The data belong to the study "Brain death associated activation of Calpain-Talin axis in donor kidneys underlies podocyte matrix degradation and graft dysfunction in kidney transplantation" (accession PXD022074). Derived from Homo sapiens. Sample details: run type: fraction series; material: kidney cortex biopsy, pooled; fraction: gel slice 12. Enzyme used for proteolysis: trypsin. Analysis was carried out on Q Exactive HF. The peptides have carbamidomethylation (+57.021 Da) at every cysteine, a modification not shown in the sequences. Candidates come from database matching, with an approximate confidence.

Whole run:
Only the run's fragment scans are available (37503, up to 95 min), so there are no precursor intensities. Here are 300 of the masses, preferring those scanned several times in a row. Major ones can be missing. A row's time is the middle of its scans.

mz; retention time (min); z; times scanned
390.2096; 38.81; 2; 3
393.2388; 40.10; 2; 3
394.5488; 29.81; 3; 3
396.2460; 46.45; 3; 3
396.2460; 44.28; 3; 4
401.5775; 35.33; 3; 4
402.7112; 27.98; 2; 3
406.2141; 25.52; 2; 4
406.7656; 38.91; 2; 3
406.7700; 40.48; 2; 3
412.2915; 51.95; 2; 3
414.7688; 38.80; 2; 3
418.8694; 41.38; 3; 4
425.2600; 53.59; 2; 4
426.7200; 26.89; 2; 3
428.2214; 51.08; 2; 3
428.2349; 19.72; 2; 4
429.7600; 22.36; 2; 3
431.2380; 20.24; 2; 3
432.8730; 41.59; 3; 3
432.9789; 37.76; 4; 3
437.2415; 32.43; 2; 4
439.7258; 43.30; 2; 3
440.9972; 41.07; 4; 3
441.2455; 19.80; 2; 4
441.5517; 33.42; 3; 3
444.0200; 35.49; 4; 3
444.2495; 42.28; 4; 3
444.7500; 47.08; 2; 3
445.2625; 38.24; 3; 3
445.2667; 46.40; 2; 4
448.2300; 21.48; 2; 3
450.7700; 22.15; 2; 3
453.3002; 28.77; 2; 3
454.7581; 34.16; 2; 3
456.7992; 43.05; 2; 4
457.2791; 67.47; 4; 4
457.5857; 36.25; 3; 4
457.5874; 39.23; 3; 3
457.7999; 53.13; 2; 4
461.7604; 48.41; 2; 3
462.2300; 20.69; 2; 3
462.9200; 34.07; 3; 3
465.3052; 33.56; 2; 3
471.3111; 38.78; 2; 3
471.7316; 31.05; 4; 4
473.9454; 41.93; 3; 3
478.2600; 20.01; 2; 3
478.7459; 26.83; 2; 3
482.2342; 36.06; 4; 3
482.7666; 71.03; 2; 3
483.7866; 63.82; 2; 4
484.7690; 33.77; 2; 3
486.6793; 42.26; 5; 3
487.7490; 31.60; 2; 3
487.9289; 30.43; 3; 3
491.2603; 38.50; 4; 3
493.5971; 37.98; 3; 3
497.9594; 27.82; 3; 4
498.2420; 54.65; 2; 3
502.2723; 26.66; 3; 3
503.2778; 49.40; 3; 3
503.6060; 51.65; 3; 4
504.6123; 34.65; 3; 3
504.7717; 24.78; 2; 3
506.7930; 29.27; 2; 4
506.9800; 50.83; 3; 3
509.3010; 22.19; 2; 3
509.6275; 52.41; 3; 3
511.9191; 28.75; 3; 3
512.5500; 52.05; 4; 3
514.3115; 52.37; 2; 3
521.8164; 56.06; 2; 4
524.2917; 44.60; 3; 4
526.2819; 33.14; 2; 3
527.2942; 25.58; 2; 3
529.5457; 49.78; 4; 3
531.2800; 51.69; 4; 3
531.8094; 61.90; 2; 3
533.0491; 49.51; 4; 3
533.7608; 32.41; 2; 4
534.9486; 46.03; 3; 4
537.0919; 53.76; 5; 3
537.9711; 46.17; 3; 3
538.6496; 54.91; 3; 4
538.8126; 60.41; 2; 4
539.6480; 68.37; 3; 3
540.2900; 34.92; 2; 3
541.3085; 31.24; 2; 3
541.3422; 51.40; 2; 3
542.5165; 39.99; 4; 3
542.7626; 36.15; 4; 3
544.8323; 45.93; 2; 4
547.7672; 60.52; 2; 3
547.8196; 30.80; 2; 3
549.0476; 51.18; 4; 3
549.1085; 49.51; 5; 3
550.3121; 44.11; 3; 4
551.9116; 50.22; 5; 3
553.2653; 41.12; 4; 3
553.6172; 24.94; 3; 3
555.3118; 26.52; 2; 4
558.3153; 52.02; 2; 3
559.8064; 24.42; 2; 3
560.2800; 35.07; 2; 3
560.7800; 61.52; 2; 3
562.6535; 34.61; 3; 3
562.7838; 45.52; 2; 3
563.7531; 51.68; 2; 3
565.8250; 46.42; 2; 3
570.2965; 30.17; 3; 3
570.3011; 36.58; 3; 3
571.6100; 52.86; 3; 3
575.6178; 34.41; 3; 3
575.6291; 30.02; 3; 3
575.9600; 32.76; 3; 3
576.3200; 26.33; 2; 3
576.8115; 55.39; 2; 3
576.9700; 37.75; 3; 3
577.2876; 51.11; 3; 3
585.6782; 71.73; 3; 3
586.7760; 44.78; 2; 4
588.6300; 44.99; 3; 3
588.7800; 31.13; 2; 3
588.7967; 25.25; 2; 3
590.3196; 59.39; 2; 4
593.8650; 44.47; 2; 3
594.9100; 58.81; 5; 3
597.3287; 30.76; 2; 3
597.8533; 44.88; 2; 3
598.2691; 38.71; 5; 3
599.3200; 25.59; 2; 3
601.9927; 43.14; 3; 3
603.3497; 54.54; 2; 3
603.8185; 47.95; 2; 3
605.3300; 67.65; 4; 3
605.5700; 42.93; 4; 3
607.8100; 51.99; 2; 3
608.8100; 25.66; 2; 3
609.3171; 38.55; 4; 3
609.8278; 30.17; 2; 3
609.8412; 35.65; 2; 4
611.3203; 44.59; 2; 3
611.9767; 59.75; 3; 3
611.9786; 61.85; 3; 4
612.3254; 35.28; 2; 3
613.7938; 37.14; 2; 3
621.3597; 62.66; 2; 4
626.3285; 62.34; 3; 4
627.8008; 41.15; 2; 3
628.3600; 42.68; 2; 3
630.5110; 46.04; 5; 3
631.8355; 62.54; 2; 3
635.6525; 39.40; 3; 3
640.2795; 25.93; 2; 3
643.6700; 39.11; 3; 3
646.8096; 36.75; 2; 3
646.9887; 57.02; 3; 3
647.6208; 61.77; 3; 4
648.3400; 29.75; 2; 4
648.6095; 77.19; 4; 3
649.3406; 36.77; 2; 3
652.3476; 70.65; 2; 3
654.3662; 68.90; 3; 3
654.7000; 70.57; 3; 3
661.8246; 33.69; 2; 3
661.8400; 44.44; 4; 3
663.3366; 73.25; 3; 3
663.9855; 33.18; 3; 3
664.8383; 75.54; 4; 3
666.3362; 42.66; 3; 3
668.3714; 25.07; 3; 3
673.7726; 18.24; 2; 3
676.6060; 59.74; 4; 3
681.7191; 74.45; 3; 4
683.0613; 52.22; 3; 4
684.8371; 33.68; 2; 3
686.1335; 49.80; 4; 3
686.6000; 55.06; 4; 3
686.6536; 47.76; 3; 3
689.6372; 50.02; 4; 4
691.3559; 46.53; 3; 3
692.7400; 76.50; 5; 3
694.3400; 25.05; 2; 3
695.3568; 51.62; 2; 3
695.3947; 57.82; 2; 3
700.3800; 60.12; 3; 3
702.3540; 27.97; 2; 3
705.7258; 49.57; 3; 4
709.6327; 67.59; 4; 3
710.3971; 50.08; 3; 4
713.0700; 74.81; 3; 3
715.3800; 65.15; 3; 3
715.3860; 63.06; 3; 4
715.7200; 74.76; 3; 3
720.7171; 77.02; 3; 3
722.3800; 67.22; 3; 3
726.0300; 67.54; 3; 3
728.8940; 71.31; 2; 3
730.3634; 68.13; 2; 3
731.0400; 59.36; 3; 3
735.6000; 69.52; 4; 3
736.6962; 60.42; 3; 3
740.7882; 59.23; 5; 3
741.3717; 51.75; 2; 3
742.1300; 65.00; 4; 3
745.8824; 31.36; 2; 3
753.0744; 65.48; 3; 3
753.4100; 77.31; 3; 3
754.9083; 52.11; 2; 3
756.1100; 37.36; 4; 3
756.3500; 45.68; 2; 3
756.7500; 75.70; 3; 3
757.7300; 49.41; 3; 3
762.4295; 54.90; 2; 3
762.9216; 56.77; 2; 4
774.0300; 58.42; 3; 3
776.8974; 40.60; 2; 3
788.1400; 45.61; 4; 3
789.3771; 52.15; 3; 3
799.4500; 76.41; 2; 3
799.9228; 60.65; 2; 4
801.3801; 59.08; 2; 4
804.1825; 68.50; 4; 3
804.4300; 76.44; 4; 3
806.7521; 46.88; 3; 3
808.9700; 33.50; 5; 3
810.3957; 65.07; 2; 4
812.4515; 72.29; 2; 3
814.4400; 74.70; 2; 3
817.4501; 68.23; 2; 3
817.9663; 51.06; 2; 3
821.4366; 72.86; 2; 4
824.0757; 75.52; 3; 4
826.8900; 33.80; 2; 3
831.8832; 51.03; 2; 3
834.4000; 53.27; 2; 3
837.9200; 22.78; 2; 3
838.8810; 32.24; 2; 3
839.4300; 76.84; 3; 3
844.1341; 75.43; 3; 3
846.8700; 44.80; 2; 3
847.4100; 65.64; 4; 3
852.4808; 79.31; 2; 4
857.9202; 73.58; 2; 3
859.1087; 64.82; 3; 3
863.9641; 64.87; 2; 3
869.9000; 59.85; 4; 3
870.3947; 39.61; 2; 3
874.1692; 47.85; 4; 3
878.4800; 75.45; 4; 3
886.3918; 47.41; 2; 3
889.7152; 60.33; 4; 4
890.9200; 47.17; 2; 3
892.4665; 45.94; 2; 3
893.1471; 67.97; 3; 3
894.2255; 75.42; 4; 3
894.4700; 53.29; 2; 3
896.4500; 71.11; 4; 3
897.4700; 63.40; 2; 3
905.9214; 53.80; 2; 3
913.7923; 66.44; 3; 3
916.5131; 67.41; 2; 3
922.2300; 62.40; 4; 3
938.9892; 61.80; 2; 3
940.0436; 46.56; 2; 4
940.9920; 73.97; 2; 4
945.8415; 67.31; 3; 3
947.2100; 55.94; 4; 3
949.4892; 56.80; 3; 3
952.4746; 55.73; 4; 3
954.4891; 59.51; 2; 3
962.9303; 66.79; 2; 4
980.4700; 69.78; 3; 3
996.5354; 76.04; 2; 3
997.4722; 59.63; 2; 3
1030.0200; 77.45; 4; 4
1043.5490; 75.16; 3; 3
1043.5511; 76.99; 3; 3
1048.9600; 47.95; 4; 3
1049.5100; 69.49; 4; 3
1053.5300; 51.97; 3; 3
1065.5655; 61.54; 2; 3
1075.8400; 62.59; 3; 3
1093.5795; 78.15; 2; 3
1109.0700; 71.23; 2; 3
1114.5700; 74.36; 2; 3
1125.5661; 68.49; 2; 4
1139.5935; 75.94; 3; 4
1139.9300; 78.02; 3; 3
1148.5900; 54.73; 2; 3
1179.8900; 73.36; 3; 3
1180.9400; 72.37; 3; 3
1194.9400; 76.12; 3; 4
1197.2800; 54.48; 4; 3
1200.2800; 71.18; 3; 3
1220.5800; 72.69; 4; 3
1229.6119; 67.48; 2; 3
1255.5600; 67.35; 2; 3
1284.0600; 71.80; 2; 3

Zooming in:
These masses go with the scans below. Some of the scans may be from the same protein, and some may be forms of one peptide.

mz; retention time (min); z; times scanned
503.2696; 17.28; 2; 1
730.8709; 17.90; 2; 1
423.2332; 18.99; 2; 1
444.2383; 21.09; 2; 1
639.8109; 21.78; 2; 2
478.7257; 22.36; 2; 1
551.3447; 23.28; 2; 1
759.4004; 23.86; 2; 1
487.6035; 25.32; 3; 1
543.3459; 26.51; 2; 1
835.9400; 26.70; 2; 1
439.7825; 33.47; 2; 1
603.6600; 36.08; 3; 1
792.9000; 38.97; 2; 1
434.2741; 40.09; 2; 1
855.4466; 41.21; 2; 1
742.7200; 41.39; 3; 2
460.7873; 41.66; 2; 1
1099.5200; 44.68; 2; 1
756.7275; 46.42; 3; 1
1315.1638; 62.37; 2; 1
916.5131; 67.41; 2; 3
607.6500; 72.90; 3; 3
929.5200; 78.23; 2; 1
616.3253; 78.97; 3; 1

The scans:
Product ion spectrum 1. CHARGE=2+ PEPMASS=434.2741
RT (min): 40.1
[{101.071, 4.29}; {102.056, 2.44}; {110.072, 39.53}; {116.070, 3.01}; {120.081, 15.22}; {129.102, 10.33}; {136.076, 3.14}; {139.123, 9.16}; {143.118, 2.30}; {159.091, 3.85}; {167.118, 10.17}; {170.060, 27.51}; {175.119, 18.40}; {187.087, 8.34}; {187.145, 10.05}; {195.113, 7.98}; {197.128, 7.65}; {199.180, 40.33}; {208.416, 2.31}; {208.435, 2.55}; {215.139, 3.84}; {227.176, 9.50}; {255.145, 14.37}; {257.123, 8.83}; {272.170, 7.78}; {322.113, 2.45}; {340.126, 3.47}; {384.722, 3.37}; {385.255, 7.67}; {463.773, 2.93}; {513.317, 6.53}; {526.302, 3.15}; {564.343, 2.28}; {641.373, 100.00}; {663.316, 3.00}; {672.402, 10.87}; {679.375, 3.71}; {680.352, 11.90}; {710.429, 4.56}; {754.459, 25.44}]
Putative peptide: ILGAQLPR
Certainty: 99%
Close rivals: n/a
Peak annotations:
101.071: immonium Q
175.119: y(1)
199.180: a(2)
227.176: b(2)
255.145: y(2)-NH3
257.123: internal GAQ
272.170: y(2)
385.255: y(3)
513.317: y(4)
641.373: y(6)
754.459: y(7)

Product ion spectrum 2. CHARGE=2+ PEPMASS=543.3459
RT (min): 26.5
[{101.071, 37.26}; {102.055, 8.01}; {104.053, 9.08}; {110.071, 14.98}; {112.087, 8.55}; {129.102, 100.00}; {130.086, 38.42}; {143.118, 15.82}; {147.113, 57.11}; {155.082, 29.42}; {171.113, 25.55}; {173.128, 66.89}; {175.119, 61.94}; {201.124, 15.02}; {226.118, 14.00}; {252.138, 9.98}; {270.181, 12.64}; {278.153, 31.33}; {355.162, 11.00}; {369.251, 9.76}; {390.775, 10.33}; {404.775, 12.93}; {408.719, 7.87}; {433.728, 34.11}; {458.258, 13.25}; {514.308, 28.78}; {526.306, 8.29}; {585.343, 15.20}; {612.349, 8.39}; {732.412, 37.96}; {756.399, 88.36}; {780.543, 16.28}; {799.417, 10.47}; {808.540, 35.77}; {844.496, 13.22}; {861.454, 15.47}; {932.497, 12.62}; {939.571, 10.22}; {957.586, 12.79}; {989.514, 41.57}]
Putative peptide: KLTRPLVMK
Certainty: 95%
Close rivals: n/a
Peak annotations:
104.053: immonium M
112.087: immonium R-NH3
129.102: y(1)-H2O
130.086: y(1)-NH3
147.113: y(1)
278.153: y(2)
404.775: b(7)^2
780.543: a(7)
808.540: b(7)
844.496: y(7)
939.571: b(8)
957.586: y(8)

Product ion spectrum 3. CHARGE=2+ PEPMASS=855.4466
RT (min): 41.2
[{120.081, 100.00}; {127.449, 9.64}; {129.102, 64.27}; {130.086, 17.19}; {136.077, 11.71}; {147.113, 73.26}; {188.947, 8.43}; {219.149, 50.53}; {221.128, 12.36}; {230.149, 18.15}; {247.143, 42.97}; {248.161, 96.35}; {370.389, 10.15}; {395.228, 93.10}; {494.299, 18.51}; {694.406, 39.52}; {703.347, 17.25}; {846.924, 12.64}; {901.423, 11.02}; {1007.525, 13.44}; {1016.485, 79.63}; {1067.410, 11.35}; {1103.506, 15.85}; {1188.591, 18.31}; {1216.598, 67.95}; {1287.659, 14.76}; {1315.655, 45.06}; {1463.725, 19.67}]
Putative peptide: VFEGNRPTN(+0.98)SIVFTK
Certainty: 99%
Close rivals: n/a
Peak annotations:
120.081: immonium F
129.102: y(1)-H2O
130.086: y(1)-NH3
147.113: y(1)
219.149: a(2)
230.149: y(2)-H2O
247.143: b(2)
248.161: y(2)
395.228: y(3)
494.299: y(4)
694.406: y(6)
703.347: b(6)
846.924: precursor-NH3^2
1007.525: y(9)
1016.485: b(9)
1103.506: b(10)
1188.591: a(11)
1216.598: b(11)
1287.659: a(12)
1315.655: b(12)
1463.725: y(13)

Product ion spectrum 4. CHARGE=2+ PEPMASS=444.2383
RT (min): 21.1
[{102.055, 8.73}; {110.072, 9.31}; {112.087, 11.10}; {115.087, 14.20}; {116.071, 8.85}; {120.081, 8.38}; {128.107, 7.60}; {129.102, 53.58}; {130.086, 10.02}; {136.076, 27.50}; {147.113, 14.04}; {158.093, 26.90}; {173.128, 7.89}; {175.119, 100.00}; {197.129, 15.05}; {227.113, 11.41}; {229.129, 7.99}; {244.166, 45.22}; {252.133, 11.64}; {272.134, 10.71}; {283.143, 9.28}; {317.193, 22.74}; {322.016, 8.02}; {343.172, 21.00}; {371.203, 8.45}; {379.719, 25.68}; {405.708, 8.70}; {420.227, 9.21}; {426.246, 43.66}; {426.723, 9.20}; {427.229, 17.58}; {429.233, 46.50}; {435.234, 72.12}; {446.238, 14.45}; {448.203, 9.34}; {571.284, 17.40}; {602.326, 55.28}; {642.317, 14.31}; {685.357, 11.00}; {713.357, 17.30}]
Putative peptide: (+42.01)-SRGVEAAR
Certainty: 85%
Close rivals: anything else, 15%
Peak annotations:
102.055: a(1)
112.087: immonium R-NH3
158.093: y(1)-NH3
175.119: y(1)
229.129: y(2)-NH3
317.193: y(3)
343.172: b(3)
371.203: y(7)-NH3^2
379.719: y(7)^2
435.234: precursor-H2O^2
446.238: y(4)
571.284: b(5)
602.326: y(6)
642.317: b(6)
713.357: b(7)

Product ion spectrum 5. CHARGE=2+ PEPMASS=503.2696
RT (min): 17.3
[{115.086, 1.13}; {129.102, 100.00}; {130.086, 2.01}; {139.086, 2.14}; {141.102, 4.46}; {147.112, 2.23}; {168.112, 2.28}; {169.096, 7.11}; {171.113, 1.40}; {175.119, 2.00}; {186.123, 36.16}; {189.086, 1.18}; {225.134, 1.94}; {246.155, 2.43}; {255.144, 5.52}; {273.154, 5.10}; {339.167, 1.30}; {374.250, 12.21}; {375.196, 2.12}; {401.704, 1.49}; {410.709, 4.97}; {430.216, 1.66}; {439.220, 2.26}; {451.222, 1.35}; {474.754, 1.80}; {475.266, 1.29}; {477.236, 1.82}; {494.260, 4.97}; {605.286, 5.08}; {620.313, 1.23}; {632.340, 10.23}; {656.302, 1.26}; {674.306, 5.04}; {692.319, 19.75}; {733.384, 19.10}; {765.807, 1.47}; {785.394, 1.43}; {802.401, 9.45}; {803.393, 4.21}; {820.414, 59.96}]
Putative peptide: GKSTEEARK
Certainty: 99%
Close rivals: n/a
Peak annotations:
129.102: y(1)-H2O
130.086: y(1)-NH3
147.112: y(1)
168.112: b(2)-H2O
169.096: b(2)-NH3
186.123: b(2)
189.086: internal ST
255.144: b(3)-H2O
273.154: b(3)
374.250: y(3)
401.704: y(7)-H2O^2
410.709: y(7)^2
430.216: b(8)^2
474.754: y(8)^2
494.260: precursor-H2O^2
632.340: y(5)
733.384: y(6)
802.401: y(7)-H2O
803.393: y(7)-NH3
820.414: y(7)

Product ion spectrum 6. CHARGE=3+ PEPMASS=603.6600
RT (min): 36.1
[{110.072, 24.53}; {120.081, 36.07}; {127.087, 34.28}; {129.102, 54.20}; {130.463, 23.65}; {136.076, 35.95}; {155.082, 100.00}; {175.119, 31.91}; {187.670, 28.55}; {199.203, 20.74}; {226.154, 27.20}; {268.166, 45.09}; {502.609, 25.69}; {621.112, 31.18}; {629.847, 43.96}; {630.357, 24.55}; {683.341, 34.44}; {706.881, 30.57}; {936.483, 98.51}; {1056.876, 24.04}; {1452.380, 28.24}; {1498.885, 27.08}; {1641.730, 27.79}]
Putative peptide: GPLEPGPPKPGVPQEPGR
Certainty: 90%
Close rivals: n/a
Peak annotations:
127.087: a(2)
155.082: b(2)
175.119: y(1)
226.154: internal PK
268.166: b(3)
629.847: y(12)^2
683.341: y(6)
706.881: y(14)^2
936.483: y(9)

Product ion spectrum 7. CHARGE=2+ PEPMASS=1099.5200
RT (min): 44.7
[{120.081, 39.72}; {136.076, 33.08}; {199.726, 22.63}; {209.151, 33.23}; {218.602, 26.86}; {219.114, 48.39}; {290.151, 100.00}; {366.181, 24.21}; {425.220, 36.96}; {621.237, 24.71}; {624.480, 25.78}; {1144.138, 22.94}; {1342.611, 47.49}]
Putative peptide: FAAYFQQGDMESNGKYITK
Certainty: 60%
Close rivals: anything else, 40%
Peak annotations:
120.081: immonium F
136.076: immonium Y
219.114: b(2)
290.151: b(3)
1342.611: y(12)

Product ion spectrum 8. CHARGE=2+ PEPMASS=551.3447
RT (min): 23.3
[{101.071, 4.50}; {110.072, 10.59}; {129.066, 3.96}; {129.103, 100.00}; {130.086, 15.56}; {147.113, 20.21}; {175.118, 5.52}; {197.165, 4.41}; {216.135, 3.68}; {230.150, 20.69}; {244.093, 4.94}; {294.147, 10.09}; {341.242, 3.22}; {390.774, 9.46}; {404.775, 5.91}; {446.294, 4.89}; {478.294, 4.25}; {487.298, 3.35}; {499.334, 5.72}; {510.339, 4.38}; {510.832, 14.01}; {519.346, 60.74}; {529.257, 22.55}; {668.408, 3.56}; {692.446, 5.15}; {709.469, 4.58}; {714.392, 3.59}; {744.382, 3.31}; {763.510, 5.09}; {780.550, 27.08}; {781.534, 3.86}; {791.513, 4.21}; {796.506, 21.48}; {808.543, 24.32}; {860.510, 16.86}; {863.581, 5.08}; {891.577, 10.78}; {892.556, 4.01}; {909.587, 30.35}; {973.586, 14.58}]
Compared with scan 2, the neutral mass is about 16.00 Da heavier. The peaks in common include that scan's b(7), b(7)^2 and y(1). Moved by the same mass: scan 2's y(2) to 294.147, y(7) to 860.510, y(8) to 973.586.
Putative peptide: KLTRPLVM(+15.99)K
Certainty: 99%
Close rivals: n/a
Peak annotations:
129.103: y(1)-H2O
130.086: y(1)-NH3
147.113: y(1)
230.150: y(2)-CH4SO
294.147: y(2)
404.775: b(7)^2
478.294: b(8)^2
487.298: y(8)^2
499.334: b(4)
519.346: precursor-CH4SO^2
692.446: b(6)-NH3
709.469: b(6)
780.550: a(7)
791.513: b(7)-NH3
796.506: y(7)-CH4SO
808.543: b(7)
860.510: y(7)
891.577: b(8)-CH4SO
909.587: y(8)-CH4SO
973.586: y(8)

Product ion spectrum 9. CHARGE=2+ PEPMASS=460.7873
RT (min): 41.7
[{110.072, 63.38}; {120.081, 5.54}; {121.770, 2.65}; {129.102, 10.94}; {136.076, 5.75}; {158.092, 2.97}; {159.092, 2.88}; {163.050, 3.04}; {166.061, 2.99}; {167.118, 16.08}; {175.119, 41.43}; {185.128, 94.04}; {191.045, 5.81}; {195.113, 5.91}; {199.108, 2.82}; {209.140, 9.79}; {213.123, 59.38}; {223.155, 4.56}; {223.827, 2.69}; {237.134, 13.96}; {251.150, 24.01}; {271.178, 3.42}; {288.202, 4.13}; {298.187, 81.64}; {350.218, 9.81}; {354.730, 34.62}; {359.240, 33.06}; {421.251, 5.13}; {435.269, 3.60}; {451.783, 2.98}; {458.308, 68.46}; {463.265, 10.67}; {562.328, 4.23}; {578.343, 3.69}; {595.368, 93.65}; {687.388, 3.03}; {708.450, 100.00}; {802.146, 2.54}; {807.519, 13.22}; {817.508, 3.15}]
Putative peptide: (+42.01)-AVLHVALR
Certainty: 85%
Close rivals: anything else, 15%
Peak annotations:
110.072: immonium H
158.092: y(1)-NH3
175.119: y(1)
185.128: a(2)
195.113: b(2)-H2O
209.140: internal HV-CO
213.123: b(2)
223.155: internal LH-CO
237.134: internal HV
251.150: internal LH
271.178: y(2)-NH3
288.202: y(2)
298.187: y(5)^2
350.218: internal VLH
354.730: y(6)^2
359.240: y(3)
435.269: a(4)
451.783: precursor-H2O^2
458.308: y(4)
463.265: b(4)
562.328: b(5)
578.343: y(5)-NH3
595.368: y(5)
708.450: y(6)
807.519: y(7)

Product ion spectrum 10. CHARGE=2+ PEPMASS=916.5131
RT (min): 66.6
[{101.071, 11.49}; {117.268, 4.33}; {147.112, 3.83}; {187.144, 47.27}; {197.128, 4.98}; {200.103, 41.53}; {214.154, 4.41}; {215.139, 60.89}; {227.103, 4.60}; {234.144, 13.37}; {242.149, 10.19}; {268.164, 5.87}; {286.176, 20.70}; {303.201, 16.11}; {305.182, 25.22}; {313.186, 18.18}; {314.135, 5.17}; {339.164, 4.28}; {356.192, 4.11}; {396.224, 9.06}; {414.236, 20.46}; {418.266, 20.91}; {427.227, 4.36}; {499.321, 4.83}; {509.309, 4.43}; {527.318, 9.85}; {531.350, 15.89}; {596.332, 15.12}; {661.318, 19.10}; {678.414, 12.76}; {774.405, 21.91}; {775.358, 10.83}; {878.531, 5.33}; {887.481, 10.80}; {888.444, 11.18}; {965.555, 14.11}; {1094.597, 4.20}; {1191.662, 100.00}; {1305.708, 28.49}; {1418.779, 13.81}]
Putative peptide: TLAQLNPESSLFIIASK
Certainty: 99%
Close rivals: n/a
Peak annotations:
101.071: immonium Q
147.112: y(1)
187.144: a(2)
197.128: b(2)-H2O
200.103: internal AQ
214.154: internal QL-CO
215.139: b(2)
227.103: internal PE
234.144: y(2)
242.149: internal QL
268.164: b(3)-H2O
286.176: b(3)
305.182: y(3)
313.186: internal LAQ
314.135: internal PES
356.192: internal QLN
396.224: b(4)-H2O
414.236: b(4)
418.266: y(4)
427.227: internal AQLN
499.321: a(5)
509.309: b(5)-H2O
527.318: b(5)
531.350: y(5)
596.332: y(11)^2
661.318: internal PESSLF
678.414: y(6)
878.531: y(8)
965.555: y(9)
1094.597: y(10)
1191.662: y(11)
1305.708: y(12)
1418.779: y(13)

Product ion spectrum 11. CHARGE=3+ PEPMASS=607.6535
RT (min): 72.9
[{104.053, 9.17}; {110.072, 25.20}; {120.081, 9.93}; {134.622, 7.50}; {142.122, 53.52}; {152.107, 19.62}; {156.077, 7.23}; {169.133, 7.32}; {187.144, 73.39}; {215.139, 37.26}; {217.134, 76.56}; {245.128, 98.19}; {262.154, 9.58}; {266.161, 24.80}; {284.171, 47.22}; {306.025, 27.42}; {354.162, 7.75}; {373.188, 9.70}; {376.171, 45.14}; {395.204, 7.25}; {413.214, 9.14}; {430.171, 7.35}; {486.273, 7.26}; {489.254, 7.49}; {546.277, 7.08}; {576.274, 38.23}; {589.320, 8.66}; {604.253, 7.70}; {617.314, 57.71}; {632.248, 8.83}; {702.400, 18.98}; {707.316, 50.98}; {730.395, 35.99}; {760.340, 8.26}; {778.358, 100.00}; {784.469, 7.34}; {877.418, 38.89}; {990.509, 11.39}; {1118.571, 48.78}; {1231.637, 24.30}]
Putative peptide: LTPFMLGALVAMYEHK
Certainty: 99%
Close rivals: n/a
Peak annotations:
104.053: immonium M
110.072: immonium H
120.081: immonium F
187.144: a(2)
215.139: b(2)
217.134: internal PF-CO
245.128: internal PF
266.161: y(2)-H2O
284.171: y(2)
354.162: y(5)^2
373.188: internal MLGA
376.171: internal PFM
395.204: y(3)-H2O
413.214: y(3)
430.171: internal YEH
489.254: internal PFML
546.277: internal PFMLG
576.274: y(4)
617.314: internal PFMLGA
707.316: y(5)
760.340: y(6)-H2O
778.358: y(6)
877.418: y(7)
990.509: y(8)
1118.571: y(10)
1231.637: y(11)

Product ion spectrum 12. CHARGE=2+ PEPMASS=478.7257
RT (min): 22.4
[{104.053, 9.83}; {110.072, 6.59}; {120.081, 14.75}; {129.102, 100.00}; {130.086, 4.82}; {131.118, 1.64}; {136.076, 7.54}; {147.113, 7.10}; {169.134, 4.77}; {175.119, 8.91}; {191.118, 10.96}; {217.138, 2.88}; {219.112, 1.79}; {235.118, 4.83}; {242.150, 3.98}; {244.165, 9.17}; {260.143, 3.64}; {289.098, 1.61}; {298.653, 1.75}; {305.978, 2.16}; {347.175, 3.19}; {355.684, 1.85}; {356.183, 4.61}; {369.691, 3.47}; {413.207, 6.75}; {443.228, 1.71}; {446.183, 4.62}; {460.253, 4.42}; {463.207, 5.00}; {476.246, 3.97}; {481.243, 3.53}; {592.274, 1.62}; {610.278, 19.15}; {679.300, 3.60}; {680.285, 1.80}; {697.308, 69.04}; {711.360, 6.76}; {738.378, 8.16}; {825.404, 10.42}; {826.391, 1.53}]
Putative peptide: MKSFCQR
Certainty: 99%
Close rivals: n/a
Peak annotations:
104.053: immonium M
120.081: immonium F
175.119: y(1)
260.143: b(2)
289.098: internal CQ
347.175: b(3)
413.207: y(6)^2
446.183: y(3)-NH3
463.207: y(3)
610.278: y(4)
679.300: y(5)-H2O
680.285: y(5)-NH3
697.308: y(5)
825.404: y(6)

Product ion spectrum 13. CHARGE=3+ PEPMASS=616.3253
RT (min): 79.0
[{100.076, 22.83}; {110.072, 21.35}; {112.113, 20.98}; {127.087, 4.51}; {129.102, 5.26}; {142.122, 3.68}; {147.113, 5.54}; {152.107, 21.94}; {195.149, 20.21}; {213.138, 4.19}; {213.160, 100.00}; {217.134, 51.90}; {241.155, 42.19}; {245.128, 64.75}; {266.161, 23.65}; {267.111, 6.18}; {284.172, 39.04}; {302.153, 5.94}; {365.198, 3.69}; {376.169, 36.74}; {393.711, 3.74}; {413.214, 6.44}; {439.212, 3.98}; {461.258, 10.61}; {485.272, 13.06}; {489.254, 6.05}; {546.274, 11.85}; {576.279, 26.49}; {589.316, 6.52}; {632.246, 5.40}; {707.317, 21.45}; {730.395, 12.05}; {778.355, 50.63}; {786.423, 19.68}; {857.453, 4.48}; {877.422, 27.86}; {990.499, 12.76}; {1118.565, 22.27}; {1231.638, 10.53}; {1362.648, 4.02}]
Compared with scan 11, this peptide measures about 26.02 Da heavier. The peaks in common include that scan's y(3), y(4), y(5), y(6), y(7), y(8), y(10) and y(11). Moved by the same mass: scan 11's b(2) to 241.155.
Putative peptide: (+26.02)-LTPFMLGALVAMYEHK
Certainty: 90%
Close rivals: n/a
Peak annotations:
110.072: immonium H
112.113: a(1)
129.102: y(1)-H2O
147.113: y(1)
213.160: a(2)
217.134: internal PF-CO
241.155: b(2)
245.128: internal PF
266.161: y(2)-H2O
267.111: internal EH
284.172: y(2)
302.153: internal MLG
376.169: internal PFM
413.214: y(3)
439.212: y(7)^2
485.272: b(4)
489.254: internal PFML
546.274: internal PFMLG
576.279: y(4)
707.317: y(5)
778.355: y(6)
786.423: b(7)
857.453: b(8)
877.422: y(7)
990.499: y(8)
1118.565: y(10)
1231.638: y(11)

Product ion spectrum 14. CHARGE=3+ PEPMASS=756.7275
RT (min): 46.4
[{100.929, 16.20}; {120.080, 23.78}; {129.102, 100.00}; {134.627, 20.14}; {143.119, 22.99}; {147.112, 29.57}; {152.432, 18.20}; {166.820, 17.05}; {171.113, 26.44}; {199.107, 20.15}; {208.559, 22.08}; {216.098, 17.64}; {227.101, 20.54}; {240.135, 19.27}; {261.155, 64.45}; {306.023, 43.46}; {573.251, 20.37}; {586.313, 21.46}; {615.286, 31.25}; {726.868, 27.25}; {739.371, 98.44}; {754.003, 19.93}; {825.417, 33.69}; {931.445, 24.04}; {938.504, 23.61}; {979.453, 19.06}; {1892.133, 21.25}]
Putative peptide: (+42.01)-NRSNTPILVDGKDVMPEVNK
Certainty: 35%
Close rivals: anything else, 65%
Peak annotations:
129.102: y(1)-H2O
147.112: y(1)
261.155: y(2)
586.313: y(5)
615.286: b(5)
726.868: b(13)^2
825.417: b(7)
931.445: y(8)
938.504: b(8)

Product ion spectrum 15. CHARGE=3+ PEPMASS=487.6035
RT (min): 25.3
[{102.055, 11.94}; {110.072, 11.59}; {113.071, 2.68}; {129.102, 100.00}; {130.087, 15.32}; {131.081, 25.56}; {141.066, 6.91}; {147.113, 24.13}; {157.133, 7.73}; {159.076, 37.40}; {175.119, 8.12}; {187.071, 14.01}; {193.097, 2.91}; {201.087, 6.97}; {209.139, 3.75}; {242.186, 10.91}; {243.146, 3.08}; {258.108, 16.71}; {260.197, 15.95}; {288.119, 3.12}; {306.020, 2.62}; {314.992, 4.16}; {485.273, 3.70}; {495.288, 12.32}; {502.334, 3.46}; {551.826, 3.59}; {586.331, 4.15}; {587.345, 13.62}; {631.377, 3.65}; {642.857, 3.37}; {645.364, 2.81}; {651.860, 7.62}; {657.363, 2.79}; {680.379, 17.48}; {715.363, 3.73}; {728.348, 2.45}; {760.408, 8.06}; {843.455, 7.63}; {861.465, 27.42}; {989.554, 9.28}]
Putative peptide: TGEALKTEENKIK
Certainty: 99%
Close rivals: n/a
Peak annotations:
102.055: immonium E
129.102: y(1)-H2O
130.087: y(1)-NH3
131.081: a(2)
141.066: b(2)-H2O
147.113: y(1)
159.076: b(2)
187.071: internal GE
201.087: internal EA
242.186: y(2)-H2O
243.146: internal NK
258.108: internal GEA
260.197: y(2)
288.119: b(3)
485.273: internal ENKI
495.288: y(8)^2
502.334: y(4)
551.826: y(9)^2
587.345: y(10)^2
631.377: y(5)
642.857: y(11)-H2O^2
651.860: y(11)^2
680.379: y(12)^2
843.455: y(7)-H2O
861.465: y(7)
989.554: y(8)

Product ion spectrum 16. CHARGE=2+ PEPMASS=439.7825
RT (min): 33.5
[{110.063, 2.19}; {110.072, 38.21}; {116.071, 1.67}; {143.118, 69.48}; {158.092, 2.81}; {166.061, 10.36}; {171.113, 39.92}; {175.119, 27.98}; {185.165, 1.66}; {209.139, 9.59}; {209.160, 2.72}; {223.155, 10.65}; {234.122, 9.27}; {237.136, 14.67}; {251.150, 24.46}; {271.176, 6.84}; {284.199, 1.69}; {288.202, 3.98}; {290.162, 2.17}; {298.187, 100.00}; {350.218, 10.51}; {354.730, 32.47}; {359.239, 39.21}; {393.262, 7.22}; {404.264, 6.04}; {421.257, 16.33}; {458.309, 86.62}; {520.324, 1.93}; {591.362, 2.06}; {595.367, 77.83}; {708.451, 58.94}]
Relative to scan 9, the neutral mass is about 42.01 Da lighter. The peaks in common include that scan's y(1), y(2), y(3), y(4), y(5), y(5)^2, y(6) and y(6)^2. Moved by the same mass: that scan's b(2) to 171.113, b(4) to 421.257, b(5) to 520.324.
Putative peptide: AVLHVALR
Certainty: 99%
Close rivals: n/a
Peak annotations:
110.072: immonium H
143.118: a(2)
158.092: y(1)-NH3
171.113: b(2)
175.119: y(1)
209.139: internal HV-CO
223.155: internal LH-CO
237.136: internal HV
251.150: internal LH
271.176: y(2)-NH3
284.199: b(3)
288.202: y(2)
298.187: y(5)^2
350.218: internal VLH
354.730: y(6)^2
359.239: y(3)
393.262: a(4)
404.264: y(7)^2
421.257: b(4)
458.309: y(4)
520.324: b(5)
591.362: b(6)
595.367: y(5)
708.451: y(6)

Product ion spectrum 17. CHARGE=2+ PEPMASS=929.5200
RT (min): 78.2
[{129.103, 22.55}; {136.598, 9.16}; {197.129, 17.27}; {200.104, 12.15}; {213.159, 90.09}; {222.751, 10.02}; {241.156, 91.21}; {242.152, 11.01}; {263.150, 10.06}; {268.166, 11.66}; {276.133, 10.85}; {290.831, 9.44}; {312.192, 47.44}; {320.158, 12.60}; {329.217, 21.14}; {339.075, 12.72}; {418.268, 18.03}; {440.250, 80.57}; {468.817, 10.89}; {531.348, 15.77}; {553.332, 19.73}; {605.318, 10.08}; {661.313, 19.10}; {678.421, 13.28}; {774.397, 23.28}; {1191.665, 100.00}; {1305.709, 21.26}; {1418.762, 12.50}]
Compared with scan 10, the neutral mass is about 26.01 Da heavier. Shared peaks include scan 10's y(4), y(5), y(6), y(11) and y(12). Moved by the same mass: that scan's b(2) to 241.156, b(3) to 312.192, b(4) to 440.250, b(5) to 553.332.
Putative peptide: (+26.02)-TLAQLNPESSLFIIASK
Certainty: 85%
Close rivals: anything else, 15%
Peak annotations:
129.103: y(1)-H2O
200.104: internal AQ
213.159: a(2)
241.156: b(2)
242.152: internal QL
312.192: b(3)
418.268: y(4)
440.250: b(4)
531.348: y(5)
553.332: b(5)
678.421: y(6)
1191.665: y(11)
1305.709: y(12)

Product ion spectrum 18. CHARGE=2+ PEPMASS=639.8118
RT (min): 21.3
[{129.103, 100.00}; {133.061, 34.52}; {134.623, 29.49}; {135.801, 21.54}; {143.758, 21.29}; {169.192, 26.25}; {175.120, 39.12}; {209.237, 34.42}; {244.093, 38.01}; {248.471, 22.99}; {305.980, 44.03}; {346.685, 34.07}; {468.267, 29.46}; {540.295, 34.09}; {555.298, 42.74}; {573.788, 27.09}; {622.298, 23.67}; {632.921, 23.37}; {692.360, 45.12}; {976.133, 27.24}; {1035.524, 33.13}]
Putative peptide: DQETLHSHGVR
Certainty: 99%
Close rivals: n/a
Peak annotations:
175.120: y(1)
244.093: b(2)
346.685: y(6)^2
468.267: y(4)
555.298: y(5)
573.788: y(10)-NH3^2
692.360: y(6)
1035.524: y(9)

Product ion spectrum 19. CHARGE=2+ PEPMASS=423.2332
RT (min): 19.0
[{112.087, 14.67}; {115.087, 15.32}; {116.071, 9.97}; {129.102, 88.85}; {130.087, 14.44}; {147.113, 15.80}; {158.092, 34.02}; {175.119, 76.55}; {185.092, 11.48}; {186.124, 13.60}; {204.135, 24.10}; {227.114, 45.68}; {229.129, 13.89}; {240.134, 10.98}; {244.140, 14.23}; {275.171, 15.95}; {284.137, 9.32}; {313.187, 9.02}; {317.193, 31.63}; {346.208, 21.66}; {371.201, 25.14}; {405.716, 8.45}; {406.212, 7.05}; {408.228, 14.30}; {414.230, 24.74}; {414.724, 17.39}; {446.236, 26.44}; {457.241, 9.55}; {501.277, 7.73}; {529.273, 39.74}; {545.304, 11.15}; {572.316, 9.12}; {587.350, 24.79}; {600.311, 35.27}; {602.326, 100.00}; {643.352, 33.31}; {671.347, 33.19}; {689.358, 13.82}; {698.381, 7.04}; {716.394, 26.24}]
Relative to scan 4, the neutral mass is about 42.01 Da lighter. Shared peaks include scan 4's y(1), y(3), y(4) and y(6). Moved by the same mass: scan 4's b(5) to 529.273, b(6) to 600.311, b(7) to 671.347.
Putative peptide: SRGVEAAR
Certainty: 99%
Close rivals: n/a
Peak annotations:
112.087: immonium R-NH3
158.092: y(1)-NH3
175.119: y(1)
227.114: b(2)-NH3
229.129: y(2)-NH3
244.140: b(2)
284.137: b(3)-NH3
317.193: y(3)
371.201: y(7)-NH3^2
414.230: precursor-H2O^2
414.724: precursor-NH3^2
446.236: y(4)
501.277: a(5)
529.273: b(5)
545.304: y(5)
572.316: a(6)
600.311: b(6)
602.326: y(6)
643.352: a(7)
671.347: b(7)

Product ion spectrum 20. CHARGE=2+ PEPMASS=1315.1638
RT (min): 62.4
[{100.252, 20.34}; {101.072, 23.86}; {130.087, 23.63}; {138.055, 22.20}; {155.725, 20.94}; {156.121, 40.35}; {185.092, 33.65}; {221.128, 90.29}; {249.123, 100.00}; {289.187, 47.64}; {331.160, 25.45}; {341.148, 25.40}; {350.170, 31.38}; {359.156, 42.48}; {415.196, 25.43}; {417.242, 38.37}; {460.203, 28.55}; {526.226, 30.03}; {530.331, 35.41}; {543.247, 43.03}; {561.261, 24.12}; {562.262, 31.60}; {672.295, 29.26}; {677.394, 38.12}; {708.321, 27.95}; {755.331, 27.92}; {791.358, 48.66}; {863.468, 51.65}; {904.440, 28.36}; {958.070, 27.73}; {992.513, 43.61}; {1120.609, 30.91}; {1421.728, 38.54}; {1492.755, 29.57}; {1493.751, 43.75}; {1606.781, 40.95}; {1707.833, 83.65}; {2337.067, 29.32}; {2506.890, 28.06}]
Putative peptide: TFTTQETITNAETAKEWFLQAAK
Certainty: 99%
Close rivals: n/a
Peak annotations:
101.072: immonium Q
130.087: y(1)-NH3
221.128: a(2)
249.123: b(2)
289.187: y(3)
331.160: internal TTQ
350.170: b(3)
359.156: internal TQE
417.242: y(4)
460.203: internal TTQE
530.331: y(5)
561.261: b(5)-H2O
677.394: y(6)
708.321: b(6)
791.358: b(7)-H2O
863.468: y(7)
904.440: b(8)-H2O
992.513: y(8)
1120.609: y(9)
1421.728: y(12)
1492.755: y(13)
1493.751: y(13) M+1
1606.781: y(14)
1707.833: y(15)

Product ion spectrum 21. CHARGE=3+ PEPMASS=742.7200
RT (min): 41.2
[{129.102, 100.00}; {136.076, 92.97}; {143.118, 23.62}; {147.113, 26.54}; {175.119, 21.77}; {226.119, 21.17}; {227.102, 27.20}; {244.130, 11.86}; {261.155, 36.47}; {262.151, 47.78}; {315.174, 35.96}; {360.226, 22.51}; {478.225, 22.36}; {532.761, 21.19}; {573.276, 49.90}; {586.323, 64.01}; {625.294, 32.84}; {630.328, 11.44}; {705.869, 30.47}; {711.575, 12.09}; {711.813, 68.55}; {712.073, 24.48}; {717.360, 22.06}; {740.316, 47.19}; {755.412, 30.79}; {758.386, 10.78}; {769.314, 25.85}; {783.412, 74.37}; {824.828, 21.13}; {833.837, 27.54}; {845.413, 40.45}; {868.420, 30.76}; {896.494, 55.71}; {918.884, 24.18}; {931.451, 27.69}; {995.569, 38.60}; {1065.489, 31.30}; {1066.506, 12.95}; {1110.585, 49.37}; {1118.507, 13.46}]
Putative peptide: NRSNTPILVDGKDVMPEVNK
Certainty: 99%
Close rivals: n/a
Peak annotations:
129.102: y(1)-H2O
147.113: y(1)
244.130: y(2)-NH3
261.155: y(2)
360.226: y(3)
573.276: b(5)
586.323: y(5)
705.869: b(13)^2
717.360: y(6)
755.412: b(14)^2
783.412: b(7)
896.494: b(8)
931.451: y(8)
995.569: b(9)
1110.585: b(10)

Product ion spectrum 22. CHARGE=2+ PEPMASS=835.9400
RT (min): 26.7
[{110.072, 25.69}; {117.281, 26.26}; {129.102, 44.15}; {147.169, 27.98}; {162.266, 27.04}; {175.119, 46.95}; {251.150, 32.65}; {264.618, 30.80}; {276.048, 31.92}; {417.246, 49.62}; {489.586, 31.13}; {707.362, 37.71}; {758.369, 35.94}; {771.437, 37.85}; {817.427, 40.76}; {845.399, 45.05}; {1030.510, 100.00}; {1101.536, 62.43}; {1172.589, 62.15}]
Putative peptide: KELQAAGKSPEDLER
Certainty: 99%
Close rivals: n/a
Peak annotations:
175.119: y(1)
417.246: y(3)
707.362: y(13)^2
758.369: y(6)
845.399: y(7)
1030.510: y(9)
1101.536: y(10)
1172.589: y(11)

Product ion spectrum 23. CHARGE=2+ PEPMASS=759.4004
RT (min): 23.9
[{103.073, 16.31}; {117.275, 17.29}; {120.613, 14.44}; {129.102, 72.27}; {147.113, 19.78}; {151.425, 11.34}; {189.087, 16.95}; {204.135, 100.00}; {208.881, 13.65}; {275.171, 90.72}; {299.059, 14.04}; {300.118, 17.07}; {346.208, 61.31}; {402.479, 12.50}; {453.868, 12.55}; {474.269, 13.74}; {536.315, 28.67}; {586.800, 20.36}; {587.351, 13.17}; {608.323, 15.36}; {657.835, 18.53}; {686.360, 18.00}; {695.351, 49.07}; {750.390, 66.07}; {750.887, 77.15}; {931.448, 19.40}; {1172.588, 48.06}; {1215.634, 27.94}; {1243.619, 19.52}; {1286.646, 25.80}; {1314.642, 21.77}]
Putative peptide: STEEARKELQAAGK
Certainty: 99%
Close rivals: n/a
Peak annotations:
129.102: y(1)-H2O
147.113: y(1)
189.087: b(2)
204.135: y(2)
275.171: y(3)
300.118: b(3)-H2O
346.208: y(4)
474.269: y(5)
536.315: y(10)^2
586.800: b(10)^2
587.351: y(6)
657.835: b(12)^2
750.390: precursor-H2O^2
750.887: precursor-NH3^2
931.448: b(8)
1172.588: b(10)
1215.634: a(11)
1243.619: b(11)

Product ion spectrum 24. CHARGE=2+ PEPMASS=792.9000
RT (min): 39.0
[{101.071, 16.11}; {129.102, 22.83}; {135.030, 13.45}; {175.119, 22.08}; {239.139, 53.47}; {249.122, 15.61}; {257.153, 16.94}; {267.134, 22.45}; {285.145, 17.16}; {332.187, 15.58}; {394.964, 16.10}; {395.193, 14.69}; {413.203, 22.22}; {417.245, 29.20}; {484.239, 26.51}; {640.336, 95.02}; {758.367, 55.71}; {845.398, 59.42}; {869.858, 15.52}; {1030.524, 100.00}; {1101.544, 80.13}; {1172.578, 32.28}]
Compared with scan 22, this peptide measures about 86.08 Da lighter. The peaks in common include that scan's y(1), y(3), y(6), y(7), y(9) and y(10).
Putative peptide: (+42.01)-ELQAAGKSPEDLER
Certainty: 75%
Close rivals: anything else, 25%
Peak annotations:
101.071: immonium Q
175.119: y(1)
267.134: b(2)-H2O
285.145: b(2)
395.193: b(3)-H2O
413.203: b(3)
417.245: y(3)
484.239: b(4)
758.367: y(6)
845.398: y(7)
1030.524: y(9)
1101.544: y(10)

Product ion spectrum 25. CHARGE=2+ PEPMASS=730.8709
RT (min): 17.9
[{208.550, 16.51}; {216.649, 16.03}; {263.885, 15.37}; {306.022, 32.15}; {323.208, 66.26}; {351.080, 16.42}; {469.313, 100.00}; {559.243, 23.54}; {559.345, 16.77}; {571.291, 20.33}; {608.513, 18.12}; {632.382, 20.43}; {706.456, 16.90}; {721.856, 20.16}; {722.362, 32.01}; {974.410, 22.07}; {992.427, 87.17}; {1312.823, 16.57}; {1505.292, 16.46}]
Putative peptide: RASEDTTSGSPPKK
Certainty: 60%
Close rivals: anything else, 40%
Peak annotations:
323.208: internal PPK
469.313: y(4)
559.243: b(5)
721.856: precursor-H2O^2
722.362: precursor-NH3^2
974.410: b(10)-H2O
992.427: b(10)

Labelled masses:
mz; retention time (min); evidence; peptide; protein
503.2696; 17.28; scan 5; GKSTEEARK; GPI
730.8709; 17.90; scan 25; RASEDTTSGSPPKK (uncertain); API5, if the peptide is right
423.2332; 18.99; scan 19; SRGVEAAR; GPI
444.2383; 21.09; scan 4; (+42.01)-SRGVEAAR; GPI
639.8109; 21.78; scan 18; DQETLHSHGVR; RBCK1
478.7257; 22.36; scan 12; MKSFCQR; GPI
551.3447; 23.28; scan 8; KLTRPLVM(+15.99)K; CPNE3
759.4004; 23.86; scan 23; STEEARKELQAAGK; GPI
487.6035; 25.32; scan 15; TGEALKTEENKIK; API5
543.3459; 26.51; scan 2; KLTRPLVMK; CPNE3
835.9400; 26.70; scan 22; KELQAAGKSPEDLER; GPI
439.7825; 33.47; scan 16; AVLHVALR; GPI
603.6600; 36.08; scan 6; GPLEPGPPKPGVPQEPGR; RBCK1
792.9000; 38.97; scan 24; (+42.01)-ELQAAGKSPEDLER (uncertain); GPI, if the peptide is right
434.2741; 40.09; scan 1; ILGAQLPR; PYROXD2
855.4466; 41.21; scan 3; VFEGNRPTN(+0.98)SIVFTK; GPI
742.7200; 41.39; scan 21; NRSNTPILVDGKDVMPEVNK; GPI
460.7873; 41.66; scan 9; (+42.01)-AVLHVALR; GPI
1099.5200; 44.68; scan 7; FAAYFQQGDMESNGKYITK (uncertain); GPI, if the peptide is right
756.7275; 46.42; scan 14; (+42.01)-NRSNTPILVDGKDVMPEVNK (only a guess); GPI, if the peptide is right
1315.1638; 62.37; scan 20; TFTTQETITNAETAKEWFLQAAK; GPI
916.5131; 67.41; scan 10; TLAQLNPESSLFIIASK; GPI
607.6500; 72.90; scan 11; LTPFMLGALVAMYEHK; GPI
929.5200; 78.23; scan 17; (+26.02)-TLAQLNPESSLFIIASK; GPI
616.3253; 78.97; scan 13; (+26.02)-LTPFMLGALVAMYEHK; GPI

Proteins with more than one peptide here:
- Scans 3, 4, 5, 9, 10, 11, 12, 13, 16, 17, 19, 20, 21, 22 and 23: 11 peptides of Glucose-6-phosphate isomerase (GPI, P06744). These scans cover residues 74-81, 97-124, 129-135, 195-234, 439-461 and 467-497 of its 558 residues. Scans 7, 14 and 24 may belong here too.
- Scans 6 and 18: 2 peptides of RanBP-type and C3HC4-type zinc finger-containing protein 1 (RBCK1, Q9BYM8). These scans cover residues 110-120 and 166-183 of its 510 residues.